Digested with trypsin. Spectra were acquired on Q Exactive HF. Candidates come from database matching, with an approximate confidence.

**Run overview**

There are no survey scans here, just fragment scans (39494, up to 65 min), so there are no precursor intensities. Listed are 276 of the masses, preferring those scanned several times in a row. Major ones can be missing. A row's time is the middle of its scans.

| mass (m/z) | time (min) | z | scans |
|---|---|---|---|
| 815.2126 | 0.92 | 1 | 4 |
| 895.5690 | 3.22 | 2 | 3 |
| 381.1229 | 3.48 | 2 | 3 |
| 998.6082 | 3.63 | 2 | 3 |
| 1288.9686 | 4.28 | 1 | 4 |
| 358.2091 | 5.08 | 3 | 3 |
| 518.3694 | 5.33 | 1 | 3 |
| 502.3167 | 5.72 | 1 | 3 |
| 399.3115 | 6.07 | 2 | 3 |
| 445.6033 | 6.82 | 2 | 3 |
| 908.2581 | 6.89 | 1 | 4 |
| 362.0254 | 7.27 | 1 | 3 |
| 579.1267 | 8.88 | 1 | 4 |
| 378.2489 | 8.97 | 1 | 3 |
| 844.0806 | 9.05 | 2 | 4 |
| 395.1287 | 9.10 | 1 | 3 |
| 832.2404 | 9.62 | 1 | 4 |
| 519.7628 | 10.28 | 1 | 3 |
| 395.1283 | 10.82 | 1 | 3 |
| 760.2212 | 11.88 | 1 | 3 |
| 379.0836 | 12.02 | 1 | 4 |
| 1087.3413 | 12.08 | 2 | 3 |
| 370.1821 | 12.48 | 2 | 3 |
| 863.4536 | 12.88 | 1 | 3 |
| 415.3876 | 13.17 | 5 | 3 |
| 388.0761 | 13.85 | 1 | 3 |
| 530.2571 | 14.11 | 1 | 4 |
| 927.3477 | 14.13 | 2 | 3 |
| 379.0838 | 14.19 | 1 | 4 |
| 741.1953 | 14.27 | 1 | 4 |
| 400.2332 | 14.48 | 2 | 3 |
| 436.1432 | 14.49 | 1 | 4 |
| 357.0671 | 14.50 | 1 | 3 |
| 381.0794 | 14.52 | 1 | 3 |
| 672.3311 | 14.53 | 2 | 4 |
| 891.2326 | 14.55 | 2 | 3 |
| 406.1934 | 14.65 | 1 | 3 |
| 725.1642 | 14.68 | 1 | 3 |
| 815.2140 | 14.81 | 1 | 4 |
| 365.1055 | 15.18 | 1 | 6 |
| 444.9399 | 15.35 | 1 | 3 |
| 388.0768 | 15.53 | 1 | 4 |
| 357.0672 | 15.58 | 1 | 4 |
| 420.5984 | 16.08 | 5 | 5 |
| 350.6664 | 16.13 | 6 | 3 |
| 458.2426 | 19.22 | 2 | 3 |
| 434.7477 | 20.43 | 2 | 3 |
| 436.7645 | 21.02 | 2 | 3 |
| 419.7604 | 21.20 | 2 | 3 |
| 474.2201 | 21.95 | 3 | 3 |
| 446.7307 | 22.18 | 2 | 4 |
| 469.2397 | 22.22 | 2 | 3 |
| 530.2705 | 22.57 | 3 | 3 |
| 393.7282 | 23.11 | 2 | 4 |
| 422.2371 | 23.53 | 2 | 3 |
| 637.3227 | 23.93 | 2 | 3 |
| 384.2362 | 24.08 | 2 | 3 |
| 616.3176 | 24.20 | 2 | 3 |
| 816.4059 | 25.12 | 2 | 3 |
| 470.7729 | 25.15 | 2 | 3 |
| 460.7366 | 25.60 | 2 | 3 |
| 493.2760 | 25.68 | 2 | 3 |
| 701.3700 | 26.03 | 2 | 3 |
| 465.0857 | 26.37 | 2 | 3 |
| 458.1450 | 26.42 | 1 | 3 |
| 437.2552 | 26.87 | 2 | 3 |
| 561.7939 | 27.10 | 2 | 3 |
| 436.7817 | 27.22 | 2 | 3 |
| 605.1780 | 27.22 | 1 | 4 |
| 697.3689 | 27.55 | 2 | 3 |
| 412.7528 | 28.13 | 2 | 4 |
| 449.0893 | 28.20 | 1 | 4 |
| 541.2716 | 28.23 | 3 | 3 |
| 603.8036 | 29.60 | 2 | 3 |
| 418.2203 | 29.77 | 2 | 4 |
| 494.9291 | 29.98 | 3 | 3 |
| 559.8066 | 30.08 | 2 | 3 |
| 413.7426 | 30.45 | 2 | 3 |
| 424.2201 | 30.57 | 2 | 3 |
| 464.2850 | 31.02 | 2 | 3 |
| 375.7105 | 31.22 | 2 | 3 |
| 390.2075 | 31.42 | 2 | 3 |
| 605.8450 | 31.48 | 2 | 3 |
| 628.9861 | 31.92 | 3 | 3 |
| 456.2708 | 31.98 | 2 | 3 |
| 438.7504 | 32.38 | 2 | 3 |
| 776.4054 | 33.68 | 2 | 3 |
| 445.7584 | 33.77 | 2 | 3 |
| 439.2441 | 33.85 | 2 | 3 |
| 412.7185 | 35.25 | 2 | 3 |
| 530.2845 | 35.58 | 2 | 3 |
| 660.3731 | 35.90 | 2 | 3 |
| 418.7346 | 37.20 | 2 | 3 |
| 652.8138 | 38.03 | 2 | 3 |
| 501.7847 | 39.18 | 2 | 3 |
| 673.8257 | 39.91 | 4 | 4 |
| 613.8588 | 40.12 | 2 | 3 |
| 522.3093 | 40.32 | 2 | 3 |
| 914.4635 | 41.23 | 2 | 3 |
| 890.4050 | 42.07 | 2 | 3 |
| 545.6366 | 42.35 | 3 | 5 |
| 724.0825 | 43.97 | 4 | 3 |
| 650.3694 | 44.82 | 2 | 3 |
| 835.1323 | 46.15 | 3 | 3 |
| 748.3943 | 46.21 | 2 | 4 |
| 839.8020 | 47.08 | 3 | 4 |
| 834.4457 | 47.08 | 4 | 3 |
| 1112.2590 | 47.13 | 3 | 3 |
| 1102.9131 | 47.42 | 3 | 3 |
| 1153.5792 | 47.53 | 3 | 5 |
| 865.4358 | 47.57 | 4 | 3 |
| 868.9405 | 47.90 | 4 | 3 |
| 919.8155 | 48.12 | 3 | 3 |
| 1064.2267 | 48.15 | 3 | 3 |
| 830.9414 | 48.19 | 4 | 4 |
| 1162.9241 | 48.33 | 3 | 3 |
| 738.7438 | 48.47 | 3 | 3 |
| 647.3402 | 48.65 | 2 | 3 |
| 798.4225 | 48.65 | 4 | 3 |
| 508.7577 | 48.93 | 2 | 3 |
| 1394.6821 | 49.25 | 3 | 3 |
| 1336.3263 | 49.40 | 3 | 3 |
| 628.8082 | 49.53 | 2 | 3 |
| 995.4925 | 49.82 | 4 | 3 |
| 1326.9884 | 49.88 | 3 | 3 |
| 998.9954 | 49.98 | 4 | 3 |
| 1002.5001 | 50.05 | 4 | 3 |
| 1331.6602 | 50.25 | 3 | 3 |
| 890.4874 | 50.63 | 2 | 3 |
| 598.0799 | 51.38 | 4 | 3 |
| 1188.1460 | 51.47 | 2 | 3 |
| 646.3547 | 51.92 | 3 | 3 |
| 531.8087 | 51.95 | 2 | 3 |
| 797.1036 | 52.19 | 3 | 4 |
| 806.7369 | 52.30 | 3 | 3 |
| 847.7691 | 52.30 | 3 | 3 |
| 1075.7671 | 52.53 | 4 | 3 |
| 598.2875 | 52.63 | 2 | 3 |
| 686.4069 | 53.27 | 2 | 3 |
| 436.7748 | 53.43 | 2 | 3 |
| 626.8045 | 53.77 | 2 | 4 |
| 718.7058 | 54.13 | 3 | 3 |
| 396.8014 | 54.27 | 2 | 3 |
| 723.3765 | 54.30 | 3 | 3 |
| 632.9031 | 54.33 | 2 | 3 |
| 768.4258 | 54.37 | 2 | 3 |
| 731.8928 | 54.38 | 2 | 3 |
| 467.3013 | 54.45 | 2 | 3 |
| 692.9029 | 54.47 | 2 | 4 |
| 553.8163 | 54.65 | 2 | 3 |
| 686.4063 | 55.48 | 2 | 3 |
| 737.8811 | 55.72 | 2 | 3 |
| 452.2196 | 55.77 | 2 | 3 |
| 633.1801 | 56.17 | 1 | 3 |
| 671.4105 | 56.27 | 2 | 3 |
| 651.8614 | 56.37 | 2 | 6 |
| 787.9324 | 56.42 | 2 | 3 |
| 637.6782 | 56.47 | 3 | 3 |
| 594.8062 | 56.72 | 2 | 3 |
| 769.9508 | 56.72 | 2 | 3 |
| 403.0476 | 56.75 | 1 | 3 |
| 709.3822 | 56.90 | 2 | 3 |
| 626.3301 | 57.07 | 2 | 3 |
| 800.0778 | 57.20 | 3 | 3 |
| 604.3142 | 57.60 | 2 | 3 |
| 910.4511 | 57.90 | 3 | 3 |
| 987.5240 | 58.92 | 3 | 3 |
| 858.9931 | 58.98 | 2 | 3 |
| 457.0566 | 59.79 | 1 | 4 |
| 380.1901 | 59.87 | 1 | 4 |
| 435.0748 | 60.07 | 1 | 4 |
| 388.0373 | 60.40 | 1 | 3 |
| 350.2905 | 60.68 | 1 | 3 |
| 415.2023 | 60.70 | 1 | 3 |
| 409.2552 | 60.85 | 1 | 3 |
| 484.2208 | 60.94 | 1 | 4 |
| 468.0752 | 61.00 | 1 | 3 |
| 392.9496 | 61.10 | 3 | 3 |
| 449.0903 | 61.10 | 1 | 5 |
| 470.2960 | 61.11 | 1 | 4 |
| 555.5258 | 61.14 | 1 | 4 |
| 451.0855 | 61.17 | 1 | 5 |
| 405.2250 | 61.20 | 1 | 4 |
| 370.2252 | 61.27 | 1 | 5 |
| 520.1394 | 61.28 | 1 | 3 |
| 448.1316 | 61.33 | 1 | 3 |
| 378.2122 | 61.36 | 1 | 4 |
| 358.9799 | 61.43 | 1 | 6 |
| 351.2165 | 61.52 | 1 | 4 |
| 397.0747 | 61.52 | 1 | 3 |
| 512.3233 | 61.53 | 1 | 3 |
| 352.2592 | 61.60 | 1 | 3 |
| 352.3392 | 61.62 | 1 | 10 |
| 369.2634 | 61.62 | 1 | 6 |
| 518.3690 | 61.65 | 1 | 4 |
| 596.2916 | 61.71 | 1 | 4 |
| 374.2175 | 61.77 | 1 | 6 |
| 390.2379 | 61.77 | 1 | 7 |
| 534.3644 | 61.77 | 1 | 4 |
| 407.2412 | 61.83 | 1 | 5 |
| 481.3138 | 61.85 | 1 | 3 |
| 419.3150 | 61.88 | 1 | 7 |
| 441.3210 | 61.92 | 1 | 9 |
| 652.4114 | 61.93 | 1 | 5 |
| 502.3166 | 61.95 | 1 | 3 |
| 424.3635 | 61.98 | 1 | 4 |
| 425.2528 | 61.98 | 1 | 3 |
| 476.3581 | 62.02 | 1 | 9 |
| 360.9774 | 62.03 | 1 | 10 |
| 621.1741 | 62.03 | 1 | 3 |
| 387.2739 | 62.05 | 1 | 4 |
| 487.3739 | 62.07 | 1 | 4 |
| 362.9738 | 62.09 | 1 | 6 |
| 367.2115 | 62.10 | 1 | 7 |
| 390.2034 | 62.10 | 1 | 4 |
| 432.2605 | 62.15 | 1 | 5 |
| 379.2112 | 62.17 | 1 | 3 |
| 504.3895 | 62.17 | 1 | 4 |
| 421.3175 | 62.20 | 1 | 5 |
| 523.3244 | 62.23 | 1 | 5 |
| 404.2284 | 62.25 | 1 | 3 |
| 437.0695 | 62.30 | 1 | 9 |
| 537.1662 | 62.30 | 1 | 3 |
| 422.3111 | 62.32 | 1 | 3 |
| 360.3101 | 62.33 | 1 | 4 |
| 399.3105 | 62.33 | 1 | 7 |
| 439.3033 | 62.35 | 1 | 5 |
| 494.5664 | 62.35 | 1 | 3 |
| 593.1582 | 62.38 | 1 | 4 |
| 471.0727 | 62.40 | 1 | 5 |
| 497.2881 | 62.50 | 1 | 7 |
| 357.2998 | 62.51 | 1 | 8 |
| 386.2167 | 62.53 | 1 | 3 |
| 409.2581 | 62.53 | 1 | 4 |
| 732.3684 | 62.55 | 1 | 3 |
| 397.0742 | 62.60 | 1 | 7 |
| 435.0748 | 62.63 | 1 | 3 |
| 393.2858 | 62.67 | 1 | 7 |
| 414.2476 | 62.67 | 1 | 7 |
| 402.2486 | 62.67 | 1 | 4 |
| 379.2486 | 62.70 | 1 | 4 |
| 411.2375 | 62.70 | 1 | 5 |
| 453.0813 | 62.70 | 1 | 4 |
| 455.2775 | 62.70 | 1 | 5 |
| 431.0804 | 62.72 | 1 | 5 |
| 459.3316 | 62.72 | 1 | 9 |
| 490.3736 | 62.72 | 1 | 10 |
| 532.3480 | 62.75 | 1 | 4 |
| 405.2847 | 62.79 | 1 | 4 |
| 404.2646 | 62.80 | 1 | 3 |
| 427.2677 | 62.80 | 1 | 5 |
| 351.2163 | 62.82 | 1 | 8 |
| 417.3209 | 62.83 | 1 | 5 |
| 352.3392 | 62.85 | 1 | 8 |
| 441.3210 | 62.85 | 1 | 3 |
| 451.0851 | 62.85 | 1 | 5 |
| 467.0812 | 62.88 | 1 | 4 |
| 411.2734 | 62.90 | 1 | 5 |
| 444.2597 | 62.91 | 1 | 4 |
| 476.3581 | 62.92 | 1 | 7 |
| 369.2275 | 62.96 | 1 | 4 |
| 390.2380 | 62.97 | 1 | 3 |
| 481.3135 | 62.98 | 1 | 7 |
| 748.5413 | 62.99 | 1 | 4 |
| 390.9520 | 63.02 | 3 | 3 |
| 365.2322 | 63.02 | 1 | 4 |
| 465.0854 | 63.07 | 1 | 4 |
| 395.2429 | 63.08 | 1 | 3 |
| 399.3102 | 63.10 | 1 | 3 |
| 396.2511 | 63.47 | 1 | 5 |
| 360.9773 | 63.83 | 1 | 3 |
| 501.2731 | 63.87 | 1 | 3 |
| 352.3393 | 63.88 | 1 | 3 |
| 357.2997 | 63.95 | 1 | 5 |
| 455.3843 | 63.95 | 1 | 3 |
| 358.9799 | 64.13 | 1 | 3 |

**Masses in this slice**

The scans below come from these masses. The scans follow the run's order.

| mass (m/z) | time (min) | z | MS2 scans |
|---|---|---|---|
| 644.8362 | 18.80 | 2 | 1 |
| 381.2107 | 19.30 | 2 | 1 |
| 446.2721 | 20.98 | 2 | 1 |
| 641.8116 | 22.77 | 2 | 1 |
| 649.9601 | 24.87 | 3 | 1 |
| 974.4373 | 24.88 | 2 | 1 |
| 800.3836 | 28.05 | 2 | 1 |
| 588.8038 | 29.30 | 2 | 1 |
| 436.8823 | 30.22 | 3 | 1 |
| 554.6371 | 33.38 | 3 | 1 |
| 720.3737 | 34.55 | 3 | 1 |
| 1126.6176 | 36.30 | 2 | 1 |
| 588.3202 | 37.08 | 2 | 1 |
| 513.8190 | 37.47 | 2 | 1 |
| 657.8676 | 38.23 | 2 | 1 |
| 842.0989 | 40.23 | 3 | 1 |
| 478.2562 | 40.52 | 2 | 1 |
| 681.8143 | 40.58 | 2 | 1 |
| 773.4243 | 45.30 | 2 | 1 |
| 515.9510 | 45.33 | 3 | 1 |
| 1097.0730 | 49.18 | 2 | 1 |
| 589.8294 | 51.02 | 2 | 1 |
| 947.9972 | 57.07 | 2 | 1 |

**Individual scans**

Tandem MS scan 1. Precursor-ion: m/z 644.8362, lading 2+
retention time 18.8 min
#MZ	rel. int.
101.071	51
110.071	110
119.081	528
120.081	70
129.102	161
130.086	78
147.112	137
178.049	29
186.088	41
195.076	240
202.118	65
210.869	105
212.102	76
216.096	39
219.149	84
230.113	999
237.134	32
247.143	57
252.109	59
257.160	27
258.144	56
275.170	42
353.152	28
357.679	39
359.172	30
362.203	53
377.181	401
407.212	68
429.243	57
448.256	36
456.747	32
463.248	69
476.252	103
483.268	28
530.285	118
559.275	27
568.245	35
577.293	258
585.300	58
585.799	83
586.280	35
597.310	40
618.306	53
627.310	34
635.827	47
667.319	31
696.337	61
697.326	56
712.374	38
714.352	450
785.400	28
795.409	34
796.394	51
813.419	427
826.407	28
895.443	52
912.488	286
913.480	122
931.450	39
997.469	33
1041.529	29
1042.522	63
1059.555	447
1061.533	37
Candidate peptides: {"TQFVVHNTSQK": "99%"}
Peak annotations:
mz,ion
101.071,immonium Q
110.071,immonium H
120.081,immonium F
129.102,y1-H2O
130.086,y1-NH3
147.112,y1
202.118,a2
212.102,b2-H2O
216.096,NT internal
219.149,FV-CO internal
230.113,b2
237.134,VH internal
247.143,FV internal
252.109,HN internal
257.160,y2-H2O
258.144,y2-NH3
275.170,y2
357.679,y6 2+
359.172,b3-H2O
362.203,y3
377.181,b3
407.212,y7 2+
448.256,a4
456.747,y8 2+
463.248,y4
476.252,b4
483.268,FVVH internal
530.285,y9 2+
559.275,y5-H2O
577.293,y5
585.300,y10-H2O 2+
585.799,y10-NH3 2+
635.827,parent-H2O 2+
696.337,y6-H2O
697.326,y6-NH3
712.374,b6
714.352,y6
795.409,y7-H2O
796.394,y7-NH3
813.419,y7
912.488,y8
997.469,b9-NH3
1042.522,y9-NH3
1059.555,y9

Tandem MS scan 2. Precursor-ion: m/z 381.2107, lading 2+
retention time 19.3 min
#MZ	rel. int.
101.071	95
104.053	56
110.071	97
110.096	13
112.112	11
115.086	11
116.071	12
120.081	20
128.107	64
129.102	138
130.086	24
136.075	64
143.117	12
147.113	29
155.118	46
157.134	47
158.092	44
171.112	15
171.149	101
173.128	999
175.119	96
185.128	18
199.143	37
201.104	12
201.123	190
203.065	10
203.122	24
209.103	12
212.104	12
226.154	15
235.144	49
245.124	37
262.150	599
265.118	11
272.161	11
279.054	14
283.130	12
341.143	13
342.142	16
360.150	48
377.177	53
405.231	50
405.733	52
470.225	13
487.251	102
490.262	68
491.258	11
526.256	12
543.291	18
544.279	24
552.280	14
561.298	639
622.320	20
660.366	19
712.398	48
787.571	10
Candidate peptides: {"TVAIDSR": "99%"}
Peak annotations:
mz,ion
143.117,VA-CO internal
157.134,AI-CO internal
158.092,y1-NH3
171.112,VA internal
173.128,a2
175.119,y1
185.128,AI internal
201.123,b2
203.065,DS internal
245.124,y2-NH3
262.150,y2
272.161,b3
360.150,y3-NH3
377.177,y3
490.262,y4
543.291,y5-H2O
561.298,y5
660.366,y6

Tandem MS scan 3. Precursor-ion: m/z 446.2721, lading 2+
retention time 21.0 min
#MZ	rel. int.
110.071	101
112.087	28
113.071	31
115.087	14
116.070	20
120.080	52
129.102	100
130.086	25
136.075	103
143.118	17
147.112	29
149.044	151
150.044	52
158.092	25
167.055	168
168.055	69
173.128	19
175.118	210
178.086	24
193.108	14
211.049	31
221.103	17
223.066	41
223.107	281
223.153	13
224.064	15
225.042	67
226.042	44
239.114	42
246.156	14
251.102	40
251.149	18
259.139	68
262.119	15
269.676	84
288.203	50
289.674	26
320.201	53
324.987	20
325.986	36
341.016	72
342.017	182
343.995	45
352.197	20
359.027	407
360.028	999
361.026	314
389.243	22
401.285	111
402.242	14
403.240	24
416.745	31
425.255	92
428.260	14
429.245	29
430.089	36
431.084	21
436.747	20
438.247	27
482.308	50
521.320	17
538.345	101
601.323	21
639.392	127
Candidate peptides: none found

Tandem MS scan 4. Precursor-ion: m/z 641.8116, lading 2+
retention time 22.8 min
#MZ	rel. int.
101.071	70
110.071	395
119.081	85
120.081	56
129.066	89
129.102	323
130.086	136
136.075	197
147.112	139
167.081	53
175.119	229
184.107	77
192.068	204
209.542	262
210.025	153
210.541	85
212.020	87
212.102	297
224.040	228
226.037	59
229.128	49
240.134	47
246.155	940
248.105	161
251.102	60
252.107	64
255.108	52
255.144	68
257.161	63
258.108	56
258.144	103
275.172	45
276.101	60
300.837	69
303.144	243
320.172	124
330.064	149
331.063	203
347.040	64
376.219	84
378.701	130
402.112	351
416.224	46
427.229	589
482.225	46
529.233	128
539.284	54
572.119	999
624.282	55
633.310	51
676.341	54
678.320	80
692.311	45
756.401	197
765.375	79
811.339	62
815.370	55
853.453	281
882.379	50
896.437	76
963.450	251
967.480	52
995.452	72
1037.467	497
Candidate peptides: {"YRPTQEFDAR": "90%"}
Peak annotations:
mz,ion
101.071,immonium Q
120.081,immonium F
136.075,immonium Y
175.119,y1
229.128,y2-NH3
246.155,y2
303.144,b2-NH3
320.172,b2
482.225,y8 2+
963.450,y8
1037.467,b8

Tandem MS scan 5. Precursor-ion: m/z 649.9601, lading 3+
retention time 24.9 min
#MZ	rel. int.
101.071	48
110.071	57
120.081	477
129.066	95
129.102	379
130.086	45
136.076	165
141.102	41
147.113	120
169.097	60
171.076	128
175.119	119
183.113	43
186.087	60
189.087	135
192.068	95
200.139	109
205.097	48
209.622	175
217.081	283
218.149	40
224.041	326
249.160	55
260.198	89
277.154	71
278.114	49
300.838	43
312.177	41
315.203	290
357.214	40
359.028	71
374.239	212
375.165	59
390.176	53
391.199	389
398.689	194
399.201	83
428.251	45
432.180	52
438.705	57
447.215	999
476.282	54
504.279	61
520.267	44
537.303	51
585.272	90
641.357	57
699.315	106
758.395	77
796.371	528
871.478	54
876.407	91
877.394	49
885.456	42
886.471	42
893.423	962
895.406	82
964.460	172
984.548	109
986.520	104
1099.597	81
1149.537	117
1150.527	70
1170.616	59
Candidate peptides: {"TDFGSAGYGGAAPPNGESHR": "90%"}
Peak annotations:
mz,ion
101.071,AG-CO internal
110.071,immonium H
120.081,immonium F
129.066,AG internal
136.076,immonium Y
141.102,AP-CO internal
169.097,AP internal
175.119,y1
186.087,GGA internal
189.087,a2
205.097,FG internal
217.081,b2
278.114,GYG internal
312.177,y2
390.176,y7-NH3 2+
398.689,y7 2+
438.705,y8-NH3 2+
447.215,y8 2+
585.272,y5
699.315,y6
796.371,y7
893.423,y8
964.460,y9
1149.537,y12

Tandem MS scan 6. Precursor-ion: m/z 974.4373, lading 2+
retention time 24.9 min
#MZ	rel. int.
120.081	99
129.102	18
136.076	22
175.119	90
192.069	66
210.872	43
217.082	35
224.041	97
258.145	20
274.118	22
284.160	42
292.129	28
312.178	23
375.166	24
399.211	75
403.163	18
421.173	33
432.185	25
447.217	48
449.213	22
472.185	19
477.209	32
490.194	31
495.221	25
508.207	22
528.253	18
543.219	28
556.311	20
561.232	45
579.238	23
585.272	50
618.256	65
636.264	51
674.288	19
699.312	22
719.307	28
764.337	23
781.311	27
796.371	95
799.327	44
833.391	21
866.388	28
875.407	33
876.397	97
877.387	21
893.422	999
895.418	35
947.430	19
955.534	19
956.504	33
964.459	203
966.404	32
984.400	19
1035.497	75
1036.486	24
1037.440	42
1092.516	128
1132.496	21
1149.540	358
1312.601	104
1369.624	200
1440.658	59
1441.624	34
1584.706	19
Same neutral mass as scan 5, in a different charge state and at about the same time. The peaks in common include scan 5's y1, y2, y5, y6, y7, y8, y9 and y12.
Candidate peptides: {"TDFGSAGYGGAAPPNGESHR": "99%"}
Peak annotations:
mz,ion
120.081,immonium F
136.076,immonium Y
175.119,y1
217.082,b2
274.118,FGS-H2O internal
292.129,FGS internal
312.178,y2
399.211,y3
403.163,b4-H2O
421.173,b4
490.194,b5-H2O
495.221,PPNGE internal
508.207,b5
528.253,y4
561.232,b6-H2O
579.238,b6
585.272,y5
618.256,b7-H2O
636.264,b7
699.312,y6
781.311,b8-H2O
796.371,y7
799.327,b8
866.388,y18 2+
875.407,y8-H2O
876.397,y8-NH3
893.422,y8
947.430,y9-NH3
964.459,y9
966.404,b11-H2O
984.400,b11
1035.497,y10
1037.440,b12-H2O
1092.516,y11
1132.496,y12-NH3
1149.540,y12
1312.601,y13
1369.624,y14
1440.658,y15
1584.706,y17

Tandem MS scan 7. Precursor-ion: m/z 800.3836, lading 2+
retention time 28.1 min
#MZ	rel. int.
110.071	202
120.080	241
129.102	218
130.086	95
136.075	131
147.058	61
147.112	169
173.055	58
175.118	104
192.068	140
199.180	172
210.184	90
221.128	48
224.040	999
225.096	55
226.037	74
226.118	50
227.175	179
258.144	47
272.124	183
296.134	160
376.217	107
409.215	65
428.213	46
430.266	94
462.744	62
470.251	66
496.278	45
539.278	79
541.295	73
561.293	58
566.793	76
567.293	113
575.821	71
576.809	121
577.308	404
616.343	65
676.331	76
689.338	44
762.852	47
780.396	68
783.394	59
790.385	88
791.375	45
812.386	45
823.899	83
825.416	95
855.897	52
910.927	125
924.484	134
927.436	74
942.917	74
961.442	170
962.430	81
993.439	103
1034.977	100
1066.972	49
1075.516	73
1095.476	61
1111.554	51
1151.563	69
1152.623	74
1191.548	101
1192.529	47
Candidate peptides: {"TGHLSEADIDASVER": "90%"}
Peak annotations:
mz,ion
110.071,immonium H
175.118,y1
296.134,b3
409.215,b4
561.293,y5
676.331,y6
791.375,parent-H2O 2+
1191.548,y11

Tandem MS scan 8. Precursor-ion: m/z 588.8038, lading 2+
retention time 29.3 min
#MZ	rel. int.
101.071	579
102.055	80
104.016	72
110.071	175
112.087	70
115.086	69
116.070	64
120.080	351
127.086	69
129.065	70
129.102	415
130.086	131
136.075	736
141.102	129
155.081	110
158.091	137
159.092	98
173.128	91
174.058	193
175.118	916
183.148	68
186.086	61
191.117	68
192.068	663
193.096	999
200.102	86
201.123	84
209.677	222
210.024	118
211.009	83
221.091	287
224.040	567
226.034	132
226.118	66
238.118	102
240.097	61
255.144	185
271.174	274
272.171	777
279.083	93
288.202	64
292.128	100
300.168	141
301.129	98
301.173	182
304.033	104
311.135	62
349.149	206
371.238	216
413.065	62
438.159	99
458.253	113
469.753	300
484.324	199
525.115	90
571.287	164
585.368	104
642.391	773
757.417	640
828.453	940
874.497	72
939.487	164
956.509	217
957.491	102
Candidate peptides: {"GYQADGTLVPR": "99%"}
Peak annotations:
mz,ion
101.071,immonium Q
112.087,immonium R-NH3
136.075,immonium Y
158.091,y1-NH3
175.118,y1
193.096,a2
200.102,QA internal
221.091,b2
255.144,y2-NH3
272.171,y2
292.128,YQ internal
349.149,b3
371.238,y3
469.753,y9-H2O 2+
484.324,y4
585.368,y5
642.391,y6
757.417,y7
828.453,y8
939.487,y9-NH3
956.509,y9

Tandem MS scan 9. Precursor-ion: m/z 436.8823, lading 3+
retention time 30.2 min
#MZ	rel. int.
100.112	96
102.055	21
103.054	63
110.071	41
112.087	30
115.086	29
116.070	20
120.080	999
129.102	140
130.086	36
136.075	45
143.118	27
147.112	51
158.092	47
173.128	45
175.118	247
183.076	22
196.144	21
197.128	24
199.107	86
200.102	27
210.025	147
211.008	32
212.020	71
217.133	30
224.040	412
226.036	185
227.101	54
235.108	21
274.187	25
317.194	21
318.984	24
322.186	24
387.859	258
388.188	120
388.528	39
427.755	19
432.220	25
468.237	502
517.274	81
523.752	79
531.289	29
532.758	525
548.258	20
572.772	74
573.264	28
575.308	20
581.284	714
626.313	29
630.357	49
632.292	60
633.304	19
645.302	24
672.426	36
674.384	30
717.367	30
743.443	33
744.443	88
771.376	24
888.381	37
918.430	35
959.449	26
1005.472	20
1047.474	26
Candidate peptides: {"FPEFRDENVR": "99%"}
Peak annotations:
mz,ion
102.055,immonium E
112.087,immonium R-NH3
120.080,immonium F
158.092,y1-NH3
175.118,y1
199.107,PE-CO internal
217.133,a2
227.101,PE internal
274.187,y2
387.859,y9 3+
468.237,y7 2+
517.274,y4
523.752,y8-H2O 2+
532.758,y8 2+
572.772,y9-NH3 2+
581.284,y9 2+
632.292,y5
645.302,PEFRD internal
771.376,y6-NH3
1047.474,y8-NH3

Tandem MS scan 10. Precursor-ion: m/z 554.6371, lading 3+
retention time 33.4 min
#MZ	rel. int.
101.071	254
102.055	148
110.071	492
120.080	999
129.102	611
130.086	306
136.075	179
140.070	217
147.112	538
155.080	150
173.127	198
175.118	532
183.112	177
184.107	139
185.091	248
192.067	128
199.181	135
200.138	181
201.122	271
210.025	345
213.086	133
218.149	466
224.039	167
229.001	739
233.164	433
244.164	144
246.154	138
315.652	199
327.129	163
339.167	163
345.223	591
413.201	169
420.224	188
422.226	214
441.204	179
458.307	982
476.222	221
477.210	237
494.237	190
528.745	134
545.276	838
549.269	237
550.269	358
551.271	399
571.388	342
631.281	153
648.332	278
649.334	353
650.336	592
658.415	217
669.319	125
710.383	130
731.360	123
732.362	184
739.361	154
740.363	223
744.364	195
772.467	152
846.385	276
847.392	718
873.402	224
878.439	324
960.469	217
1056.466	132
Candidate peptides: {"QVEHPGLENSLIVAR": "99%"}
Peak annotations:
mz,ion
101.071,a1
102.055,immonium E
110.071,immonium H
175.118,y1
200.138,a2
246.154,y2
315.652,b6-H2O 2+
339.167,b3-H2O
345.223,y3
458.307,y4
476.222,b4-H2O
477.210,b4-NH3
494.237,b4
571.388,y5
631.281,b6-NH3
650.336,b12-H2O 2+
658.415,y6
744.364,b7-NH3
772.467,y7
873.402,b8-NH3

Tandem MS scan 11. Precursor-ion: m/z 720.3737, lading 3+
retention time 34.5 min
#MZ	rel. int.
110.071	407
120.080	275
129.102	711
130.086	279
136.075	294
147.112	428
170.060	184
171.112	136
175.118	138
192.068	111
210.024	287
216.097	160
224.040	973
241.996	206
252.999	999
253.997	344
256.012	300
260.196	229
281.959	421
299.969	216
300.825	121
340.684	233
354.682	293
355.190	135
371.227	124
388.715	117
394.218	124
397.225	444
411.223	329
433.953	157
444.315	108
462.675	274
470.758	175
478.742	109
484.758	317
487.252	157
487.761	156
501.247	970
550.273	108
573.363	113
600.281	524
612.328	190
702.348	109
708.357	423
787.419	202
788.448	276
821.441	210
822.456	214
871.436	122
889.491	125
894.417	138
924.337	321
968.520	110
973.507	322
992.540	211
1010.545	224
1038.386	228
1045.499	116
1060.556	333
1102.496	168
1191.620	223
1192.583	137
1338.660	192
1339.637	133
Candidate peptides: {"KSAHFHIFMGNTSQEALLK": "99%"}
Peak annotations:
mz,ion
110.071,immonium H
120.080,immonium F
129.102,y1-H2O
130.086,y1-NH3
147.112,y1
260.196,y2
354.682,b6 2+
411.223,b7 2+
444.315,y4
484.758,b8 2+
550.273,b9 2+
573.363,y5
708.357,b6
788.448,y7
821.441,b7
889.491,y8
968.520,b8
1060.556,y10
1191.620,y11
1338.660,y12

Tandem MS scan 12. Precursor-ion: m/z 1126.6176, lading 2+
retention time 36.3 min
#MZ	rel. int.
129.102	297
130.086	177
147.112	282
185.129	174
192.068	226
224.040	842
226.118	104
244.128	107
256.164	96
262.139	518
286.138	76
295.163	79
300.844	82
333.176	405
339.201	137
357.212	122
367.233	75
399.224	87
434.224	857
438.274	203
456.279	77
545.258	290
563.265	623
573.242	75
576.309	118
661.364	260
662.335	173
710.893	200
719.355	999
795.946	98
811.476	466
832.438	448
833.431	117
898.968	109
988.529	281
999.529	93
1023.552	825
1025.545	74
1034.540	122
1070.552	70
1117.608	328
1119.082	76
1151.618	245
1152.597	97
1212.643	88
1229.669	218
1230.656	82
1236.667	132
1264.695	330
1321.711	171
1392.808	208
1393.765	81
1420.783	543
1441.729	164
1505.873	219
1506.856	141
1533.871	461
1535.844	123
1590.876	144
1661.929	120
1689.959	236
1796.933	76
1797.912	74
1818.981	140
Candidate peptides: {"LAATVAQRPDQIGVIGVETADK": "99%"}
Peak annotations:
mz,ion
129.102,y1-H2O
130.086,y1-NH3
147.112,y1
185.129,b2
244.128,y2-H2O
256.164,b3
262.139,y2
286.138,GVE internal
333.176,y3
339.201,b4-H2O
357.212,b4
399.224,IGVE internal
434.224,y4
438.274,b5-H2O
456.279,b5
545.258,y5-H2O
563.265,y5
576.309,b11 2+
661.364,b13 2+
662.335,y6
710.893,b14 2+
719.355,y7
795.946,b16 2+
811.476,b8
832.438,y8
898.968,y17 2+
988.529,y10
1023.552,b10
1025.545,y20-H2O 2+
1034.540,y20 2+
1117.608,parent-H2O 2+
1151.618,b11
1212.643,y12-NH3
1229.669,y12
1264.695,b12
1321.711,b13
1420.783,b14
1505.873,a15
1533.871,b15
1590.876,b16
1689.959,b17
1796.933,y17
1818.981,b18

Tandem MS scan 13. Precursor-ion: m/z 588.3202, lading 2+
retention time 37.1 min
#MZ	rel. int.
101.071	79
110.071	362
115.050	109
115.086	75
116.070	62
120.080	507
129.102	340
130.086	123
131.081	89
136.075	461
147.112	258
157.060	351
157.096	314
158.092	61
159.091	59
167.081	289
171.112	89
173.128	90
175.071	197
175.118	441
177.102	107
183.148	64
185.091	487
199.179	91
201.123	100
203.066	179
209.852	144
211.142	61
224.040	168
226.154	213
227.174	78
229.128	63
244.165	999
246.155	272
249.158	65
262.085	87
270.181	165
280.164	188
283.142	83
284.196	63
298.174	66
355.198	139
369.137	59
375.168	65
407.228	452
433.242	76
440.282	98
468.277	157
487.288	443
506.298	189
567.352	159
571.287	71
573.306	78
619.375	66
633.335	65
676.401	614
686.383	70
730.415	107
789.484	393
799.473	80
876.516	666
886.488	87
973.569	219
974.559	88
Candidate peptides: {"SDPSLGIVYPK": "99%"}
Peak annotations:
mz,ion
129.102,y1-H2O
130.086,y1-NH3
136.075,immonium Y
147.112,y1
157.096,PS-CO internal
167.081,PS-H2O internal
171.112,LG internal
173.128,SL-CO internal
175.071,a2
185.091,PS internal
201.123,SL internal
203.066,b2
226.154,y2-H2O
244.165,y2
270.181,GIV internal
280.164,PSL-H2O internal
284.196,LGI internal
298.174,PSL internal
355.198,PSLG internal
369.137,b4-H2O
407.228,y3
433.242,GIVY internal
468.277,PSLGI internal
487.288,y9 2+
506.298,y4
567.352,PSLGIV internal
619.375,y5
676.401,y6
789.484,y7
876.516,y8
973.569,y9

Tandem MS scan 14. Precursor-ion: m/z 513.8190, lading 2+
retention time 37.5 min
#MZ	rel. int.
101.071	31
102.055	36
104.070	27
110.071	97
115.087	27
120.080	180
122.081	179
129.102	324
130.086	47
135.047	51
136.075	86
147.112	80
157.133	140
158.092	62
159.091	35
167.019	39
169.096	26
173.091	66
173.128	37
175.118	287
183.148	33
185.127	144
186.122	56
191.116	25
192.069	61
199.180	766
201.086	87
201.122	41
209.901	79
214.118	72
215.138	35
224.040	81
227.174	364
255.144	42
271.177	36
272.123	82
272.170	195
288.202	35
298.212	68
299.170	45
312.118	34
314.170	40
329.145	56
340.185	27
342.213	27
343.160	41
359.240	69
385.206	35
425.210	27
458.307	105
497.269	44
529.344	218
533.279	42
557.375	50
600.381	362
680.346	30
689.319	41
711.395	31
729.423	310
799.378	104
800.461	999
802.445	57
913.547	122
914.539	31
Candidate peptides: {"LLAEAAVALR": "99%"}
Peak annotations:
mz,ion
102.055,immonium E
157.133,LA-CO internal
158.092,y1-NH3
173.091,AE-CO internal
175.118,y1
185.127,LA internal
199.180,a2
201.086,AE internal
227.174,b2
271.177,y2-NH3
272.123,AEA internal
288.202,y2
298.212,b3
314.170,LAE internal
342.213,y3-NH3
343.160,AEAA internal
359.240,y3
385.206,LAEA internal
458.307,y4
529.344,y5
600.381,y6
729.423,y7
800.461,y8
913.547,y9

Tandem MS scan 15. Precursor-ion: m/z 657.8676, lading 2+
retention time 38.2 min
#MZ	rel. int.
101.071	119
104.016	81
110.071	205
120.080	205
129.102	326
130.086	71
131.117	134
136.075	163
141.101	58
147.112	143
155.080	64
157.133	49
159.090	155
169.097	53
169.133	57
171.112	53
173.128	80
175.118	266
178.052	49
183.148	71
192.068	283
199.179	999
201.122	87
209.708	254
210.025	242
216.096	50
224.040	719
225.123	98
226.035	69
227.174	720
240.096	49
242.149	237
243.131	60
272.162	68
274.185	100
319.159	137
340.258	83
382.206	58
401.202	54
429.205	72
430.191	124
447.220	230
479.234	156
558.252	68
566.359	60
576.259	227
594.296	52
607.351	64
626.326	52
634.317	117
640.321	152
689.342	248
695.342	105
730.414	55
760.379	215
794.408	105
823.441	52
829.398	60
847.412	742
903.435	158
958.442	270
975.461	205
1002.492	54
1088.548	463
Candidate peptides: {"LILQSALEQGDK": "99%"}
Peak annotations:
mz,ion
101.071,immonium Q
129.102,y1-H2O
130.086,y1-NH3
147.112,y1
199.179,a2
216.096,QS internal
225.123,LE-H2O internal
227.174,b2
242.149,LQ internal
243.131,LE internal
319.159,y3
340.258,b3
401.202,SALE internal
429.205,y4-H2O
430.191,y4-NH3
447.220,y4
479.234,y9-H2O 2+
558.252,y5-H2O
576.259,y5
689.342,y6
760.379,y7
829.398,y8-H2O
847.412,y8
958.442,y9-NH3
975.461,y9
1088.548,y10

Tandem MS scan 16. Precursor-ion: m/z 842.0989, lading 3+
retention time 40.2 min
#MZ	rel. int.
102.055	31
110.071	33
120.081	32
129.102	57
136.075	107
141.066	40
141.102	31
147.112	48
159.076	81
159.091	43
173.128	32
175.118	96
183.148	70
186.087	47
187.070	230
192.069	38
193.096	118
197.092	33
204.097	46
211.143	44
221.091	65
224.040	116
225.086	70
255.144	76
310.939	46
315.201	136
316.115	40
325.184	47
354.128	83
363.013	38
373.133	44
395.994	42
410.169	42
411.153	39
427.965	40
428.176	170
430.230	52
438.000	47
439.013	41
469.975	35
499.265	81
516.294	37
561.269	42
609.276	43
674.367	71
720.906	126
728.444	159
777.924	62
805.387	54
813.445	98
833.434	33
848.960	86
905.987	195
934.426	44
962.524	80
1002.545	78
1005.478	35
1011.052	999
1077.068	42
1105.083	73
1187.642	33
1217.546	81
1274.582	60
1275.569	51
Candidate peptides: {"GEEGMPLNAANPRPNNIYGQIIR": "99%"}
Peak annotations:
mz,ion
102.055,immonium E
136.075,immonium Y
159.076,a2
175.118,y1
183.148,PL-CO internal
186.087,NA internal
187.070,b2
193.096,YG-CO internal
211.143,PL internal
221.091,YG internal
316.115,b3
325.184,PLN internal
373.133,b4
720.906,y12 2+
777.924,y13 2+
813.445,y14 2+
848.960,y15 2+
905.987,y16 2+
962.524,y17 2+
1002.545,y18-NH3 2+
1011.052,y18 2+
1105.083,y20 2+
1187.642,y10

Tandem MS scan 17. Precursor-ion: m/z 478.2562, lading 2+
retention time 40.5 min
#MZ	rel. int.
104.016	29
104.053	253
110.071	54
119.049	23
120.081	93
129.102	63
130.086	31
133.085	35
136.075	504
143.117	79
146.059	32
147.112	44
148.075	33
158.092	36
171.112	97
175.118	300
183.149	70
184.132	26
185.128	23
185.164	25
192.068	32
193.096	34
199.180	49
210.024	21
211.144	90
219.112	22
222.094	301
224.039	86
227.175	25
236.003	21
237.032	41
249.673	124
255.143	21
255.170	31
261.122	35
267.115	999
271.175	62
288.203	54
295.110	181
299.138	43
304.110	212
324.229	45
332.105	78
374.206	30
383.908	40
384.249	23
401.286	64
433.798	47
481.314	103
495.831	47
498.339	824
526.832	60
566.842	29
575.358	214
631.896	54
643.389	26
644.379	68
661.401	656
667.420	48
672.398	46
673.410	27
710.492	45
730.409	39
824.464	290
Candidate peptides: {"MYYPLIR": "99%"}
Peak annotations:
mz,ion
104.053,immonium M
136.075,immonium Y
158.092,y1-NH3
175.118,y1
183.149,PL-CO internal
199.180,LI-CO internal
211.144,PL internal
227.175,LI internal
249.673,y4 2+
261.122,YP internal
267.115,a2
271.175,y2-NH3
288.203,y2
295.110,b2
324.229,PLI internal
374.206,YPL internal
401.286,y3
481.314,y4-NH3
498.339,y4
644.379,y5-NH3
661.401,y5
824.464,y6

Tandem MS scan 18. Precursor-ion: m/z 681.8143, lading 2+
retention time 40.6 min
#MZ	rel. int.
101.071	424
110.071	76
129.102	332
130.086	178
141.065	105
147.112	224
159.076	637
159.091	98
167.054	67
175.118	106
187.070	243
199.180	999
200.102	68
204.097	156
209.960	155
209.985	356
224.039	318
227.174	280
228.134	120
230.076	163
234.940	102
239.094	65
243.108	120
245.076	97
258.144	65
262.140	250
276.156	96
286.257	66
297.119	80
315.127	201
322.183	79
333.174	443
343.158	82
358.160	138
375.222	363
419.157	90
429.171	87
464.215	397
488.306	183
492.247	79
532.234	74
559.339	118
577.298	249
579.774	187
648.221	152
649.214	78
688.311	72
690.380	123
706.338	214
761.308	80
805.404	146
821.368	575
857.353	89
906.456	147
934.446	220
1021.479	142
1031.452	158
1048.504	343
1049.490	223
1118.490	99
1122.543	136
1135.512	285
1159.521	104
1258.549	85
Candidate peptides: {"DAQNLDELMGEK": "99%"}
Peak annotations:
mz,ion
101.071,immonium Q
129.102,y1-H2O
130.086,y1-NH3
147.112,y1
159.076,a2
187.070,b2
258.144,y2-H2O
276.156,y2
297.119,b3-H2O
315.127,b3
333.174,y3
343.158,NLD internal
358.160,LDE internal
429.171,b4
464.215,y4
577.298,y5
579.774,y10-H2O 2+
706.338,y6
821.368,y7
934.446,y8
1031.452,y9-NH3
1048.504,y9
1159.521,y10-NH3
Likely also present: LLNDTDMAIIDK (2+, m/z 681.35): b2 227.174, y2 262.140, y3 375.222, y4 488.306, y5 559.339, y6 690.380, y7 805.404, y8 906.456, y9 1021.479

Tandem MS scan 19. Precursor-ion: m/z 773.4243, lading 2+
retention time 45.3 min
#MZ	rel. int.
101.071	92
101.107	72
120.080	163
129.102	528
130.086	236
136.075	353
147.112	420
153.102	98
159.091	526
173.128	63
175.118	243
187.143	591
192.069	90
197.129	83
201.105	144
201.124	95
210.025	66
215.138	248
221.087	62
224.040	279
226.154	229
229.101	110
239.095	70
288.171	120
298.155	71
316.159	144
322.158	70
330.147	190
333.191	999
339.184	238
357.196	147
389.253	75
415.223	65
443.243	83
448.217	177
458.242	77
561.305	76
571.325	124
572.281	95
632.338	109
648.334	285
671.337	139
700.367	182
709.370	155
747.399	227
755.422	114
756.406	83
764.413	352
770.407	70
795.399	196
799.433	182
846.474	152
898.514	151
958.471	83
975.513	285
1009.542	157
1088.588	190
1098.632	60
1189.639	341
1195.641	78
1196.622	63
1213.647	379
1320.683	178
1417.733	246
Candidate peptides: {"KPMTIEVVSLDWK": "99%"}
Peak annotations:
mz,ion
101.107,a1
129.102,y1-H2O
130.086,y1-NH3
147.112,y1
159.091,immonium W
173.128,SL-CO internal
187.143,TI-CO internal
197.129,TI-H2O internal
201.105,PM-CO internal
201.124,SL internal
215.138,TI internal
226.154,b2
229.101,PM internal
330.147,PMT internal
333.191,y2
339.184,b3-H2O
357.196,b3
415.223,y7-NH3 2+
448.217,y3
458.242,b4
561.305,y4
571.325,b5
648.334,y5
671.337,PMTIEV internal
700.367,b6
709.370,y12 2+
747.399,y6
764.413,parent-H2O 2+
799.433,b7
846.474,y7
898.514,b8
975.513,y8
1088.588,y9
1098.632,b10
1189.639,y10
1195.641,b11-H2O
1196.622,b11-NH3
1213.647,b11
1320.683,y11
1417.733,y12

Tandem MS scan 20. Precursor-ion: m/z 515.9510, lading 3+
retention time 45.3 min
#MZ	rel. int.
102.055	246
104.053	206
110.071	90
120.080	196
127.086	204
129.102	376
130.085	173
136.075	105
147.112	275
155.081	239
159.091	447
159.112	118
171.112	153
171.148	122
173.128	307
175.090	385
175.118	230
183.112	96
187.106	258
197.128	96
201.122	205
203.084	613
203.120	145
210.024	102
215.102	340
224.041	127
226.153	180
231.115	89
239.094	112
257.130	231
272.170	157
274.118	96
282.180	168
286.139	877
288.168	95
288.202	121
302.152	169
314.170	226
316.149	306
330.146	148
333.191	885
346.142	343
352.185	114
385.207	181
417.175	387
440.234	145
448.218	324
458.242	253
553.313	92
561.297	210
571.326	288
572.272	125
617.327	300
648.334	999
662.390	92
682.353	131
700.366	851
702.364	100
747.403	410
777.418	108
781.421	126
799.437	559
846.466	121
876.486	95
Same neutral mass as scan 19, in a different charge state and at about the same time. Recurring here: that scan's b7, y1, y2, y3, y4, y5, y6 and y7.
Candidate peptides: {"KPMTIEVVSLDWK": "99%"}
Peak annotations:
mz,ion
102.055,immonium E
104.053,immonium M
129.102,y1-H2O
130.085,y1-NH3
147.112,y1
159.091,immonium W
159.112,VS-CO internal
173.128,SL-CO internal
183.112,SL-H2O internal
187.106,VS internal
201.122,SL internal
226.153,b2
316.149,SLD internal
330.146,PMT internal
333.191,y2
440.234,b4-H2O
448.218,y3
458.242,b4
553.313,b5-H2O
561.297,y4
571.326,b5
572.272,PMTIE internal
648.334,y5
682.353,b6-H2O
700.366,b6
747.403,y6
781.421,b7-H2O
799.437,b7
846.466,y7

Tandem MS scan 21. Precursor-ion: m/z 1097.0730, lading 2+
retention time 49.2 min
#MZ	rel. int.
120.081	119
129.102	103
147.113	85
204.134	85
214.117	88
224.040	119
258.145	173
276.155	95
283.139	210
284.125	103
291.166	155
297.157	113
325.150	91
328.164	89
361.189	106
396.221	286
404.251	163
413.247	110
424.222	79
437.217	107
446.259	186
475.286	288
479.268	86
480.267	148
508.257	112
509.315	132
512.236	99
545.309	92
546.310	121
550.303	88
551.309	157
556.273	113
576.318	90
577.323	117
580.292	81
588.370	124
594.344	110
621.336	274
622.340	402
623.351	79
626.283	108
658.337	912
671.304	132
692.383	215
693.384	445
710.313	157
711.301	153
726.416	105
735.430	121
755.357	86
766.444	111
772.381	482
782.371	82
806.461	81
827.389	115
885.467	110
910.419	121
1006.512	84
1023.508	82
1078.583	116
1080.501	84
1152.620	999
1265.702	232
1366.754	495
Candidate peptides: {"VGNGLDDGVTIGPLINPDAVEK": "99%"}
Peak annotations:
mz,ion
129.102,a2
147.113,y1
258.145,y2-H2O
276.155,y2
284.125,PDA internal
328.164,b4
424.222,b5-NH3
446.259,y4
512.236,PDAVE internal
556.273,b6
658.337,y6
671.304,b7
710.313,b8-H2O
711.301,b8-NH3
755.357,y7-NH3
772.381,y7
827.389,b9
885.467,y8
910.419,b10-H2O
1023.508,b11-H2O
1078.583,y10-NH3
1152.620,y11
1265.702,y12
1366.754,y13

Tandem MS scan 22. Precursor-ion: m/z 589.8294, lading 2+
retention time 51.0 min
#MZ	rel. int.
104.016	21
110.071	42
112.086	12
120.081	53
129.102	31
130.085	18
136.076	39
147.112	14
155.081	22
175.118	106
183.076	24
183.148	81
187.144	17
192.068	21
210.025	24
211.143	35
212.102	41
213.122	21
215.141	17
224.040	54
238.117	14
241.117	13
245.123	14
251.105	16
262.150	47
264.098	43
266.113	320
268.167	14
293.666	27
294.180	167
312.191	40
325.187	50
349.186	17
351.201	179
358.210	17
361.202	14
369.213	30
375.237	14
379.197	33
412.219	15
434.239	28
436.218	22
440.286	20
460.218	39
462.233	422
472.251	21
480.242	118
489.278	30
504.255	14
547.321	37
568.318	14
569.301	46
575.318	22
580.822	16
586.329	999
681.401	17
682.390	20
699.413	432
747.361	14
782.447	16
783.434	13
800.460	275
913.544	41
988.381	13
Candidate peptides: {"(pyro)-QGPLTLPNLSR": "99%"}
Peak annotations:
mz,ion
112.086,immonium R-NH3
155.081,GP internal
175.118,y1
183.148,PL-CO internal
211.143,PL internal
212.102,PN internal
238.117,a3
245.123,y2-NH3
262.150,y2
266.113,b3
293.666,y5 2+
294.180,PLT-H2O internal
312.191,PLT internal
325.187,LPN internal
351.201,a4
358.210,y3-NH3
369.213,GPLT internal
375.237,y3
379.197,b4
412.219,PNLS internal
462.233,b5-H2O
472.251,y4-NH3
480.242,b5
489.278,y4
568.318,y5-H2O
569.301,y5-NH3
575.318,b6-H2O
580.822,parent-H2O 2+
586.329,y5
681.401,y6-H2O
682.390,y6-NH3
699.413,y6
782.447,y7-H2O
783.434,y7-NH3
800.460,y7
913.544,y8

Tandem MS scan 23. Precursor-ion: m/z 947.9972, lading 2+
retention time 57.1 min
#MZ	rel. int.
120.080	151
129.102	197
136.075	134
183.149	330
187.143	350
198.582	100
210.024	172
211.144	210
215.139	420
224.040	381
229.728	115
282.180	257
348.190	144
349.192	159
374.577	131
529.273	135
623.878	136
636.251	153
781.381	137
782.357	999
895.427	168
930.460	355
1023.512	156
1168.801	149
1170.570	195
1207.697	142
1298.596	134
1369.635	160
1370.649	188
Candidate peptides: not identified

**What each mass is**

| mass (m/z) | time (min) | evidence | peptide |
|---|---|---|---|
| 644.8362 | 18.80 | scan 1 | TQFVVHNTSQK |
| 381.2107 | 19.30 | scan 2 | TVAIDSR |
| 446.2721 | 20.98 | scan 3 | unassigned |
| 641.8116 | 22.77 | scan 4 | YRPTQEFDAR |
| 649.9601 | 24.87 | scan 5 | TDFGSAGYGGAAPPNGESHR |
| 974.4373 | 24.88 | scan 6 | TDFGSAGYGGAAPPNGESHR |
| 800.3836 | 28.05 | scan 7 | TGHLSEADIDASVER |
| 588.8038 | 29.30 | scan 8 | GYQADGTLVPR |
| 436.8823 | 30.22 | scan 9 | FPEFRDENVR |
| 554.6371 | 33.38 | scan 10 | QVEHPGLENSLIVAR |
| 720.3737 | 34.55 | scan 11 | KSAHFHIFMGNTSQEALLK |
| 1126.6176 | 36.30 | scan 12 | LAATVAQRPDQIGVIGVETADK |
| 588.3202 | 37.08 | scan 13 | SDPSLGIVYPK |
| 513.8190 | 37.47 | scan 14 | LLAEAAVALR |
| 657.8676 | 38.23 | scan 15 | LILQSALEQGDK |
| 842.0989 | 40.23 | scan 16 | GEEGMPLNAANPRPNNIYGQIIR |
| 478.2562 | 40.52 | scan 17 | MYYPLIR |
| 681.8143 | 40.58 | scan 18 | DAQNLDELMGEK |
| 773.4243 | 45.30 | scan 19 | KPMTIEVVSLDWK |
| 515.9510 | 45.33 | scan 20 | KPMTIEVVSLDWK |
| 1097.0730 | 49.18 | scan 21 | VGNGLDDGVTIGPLINPDAVEK |
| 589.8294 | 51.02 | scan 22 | (pyro)-QGPLTLPNLSR |
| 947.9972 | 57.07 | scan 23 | unassigned |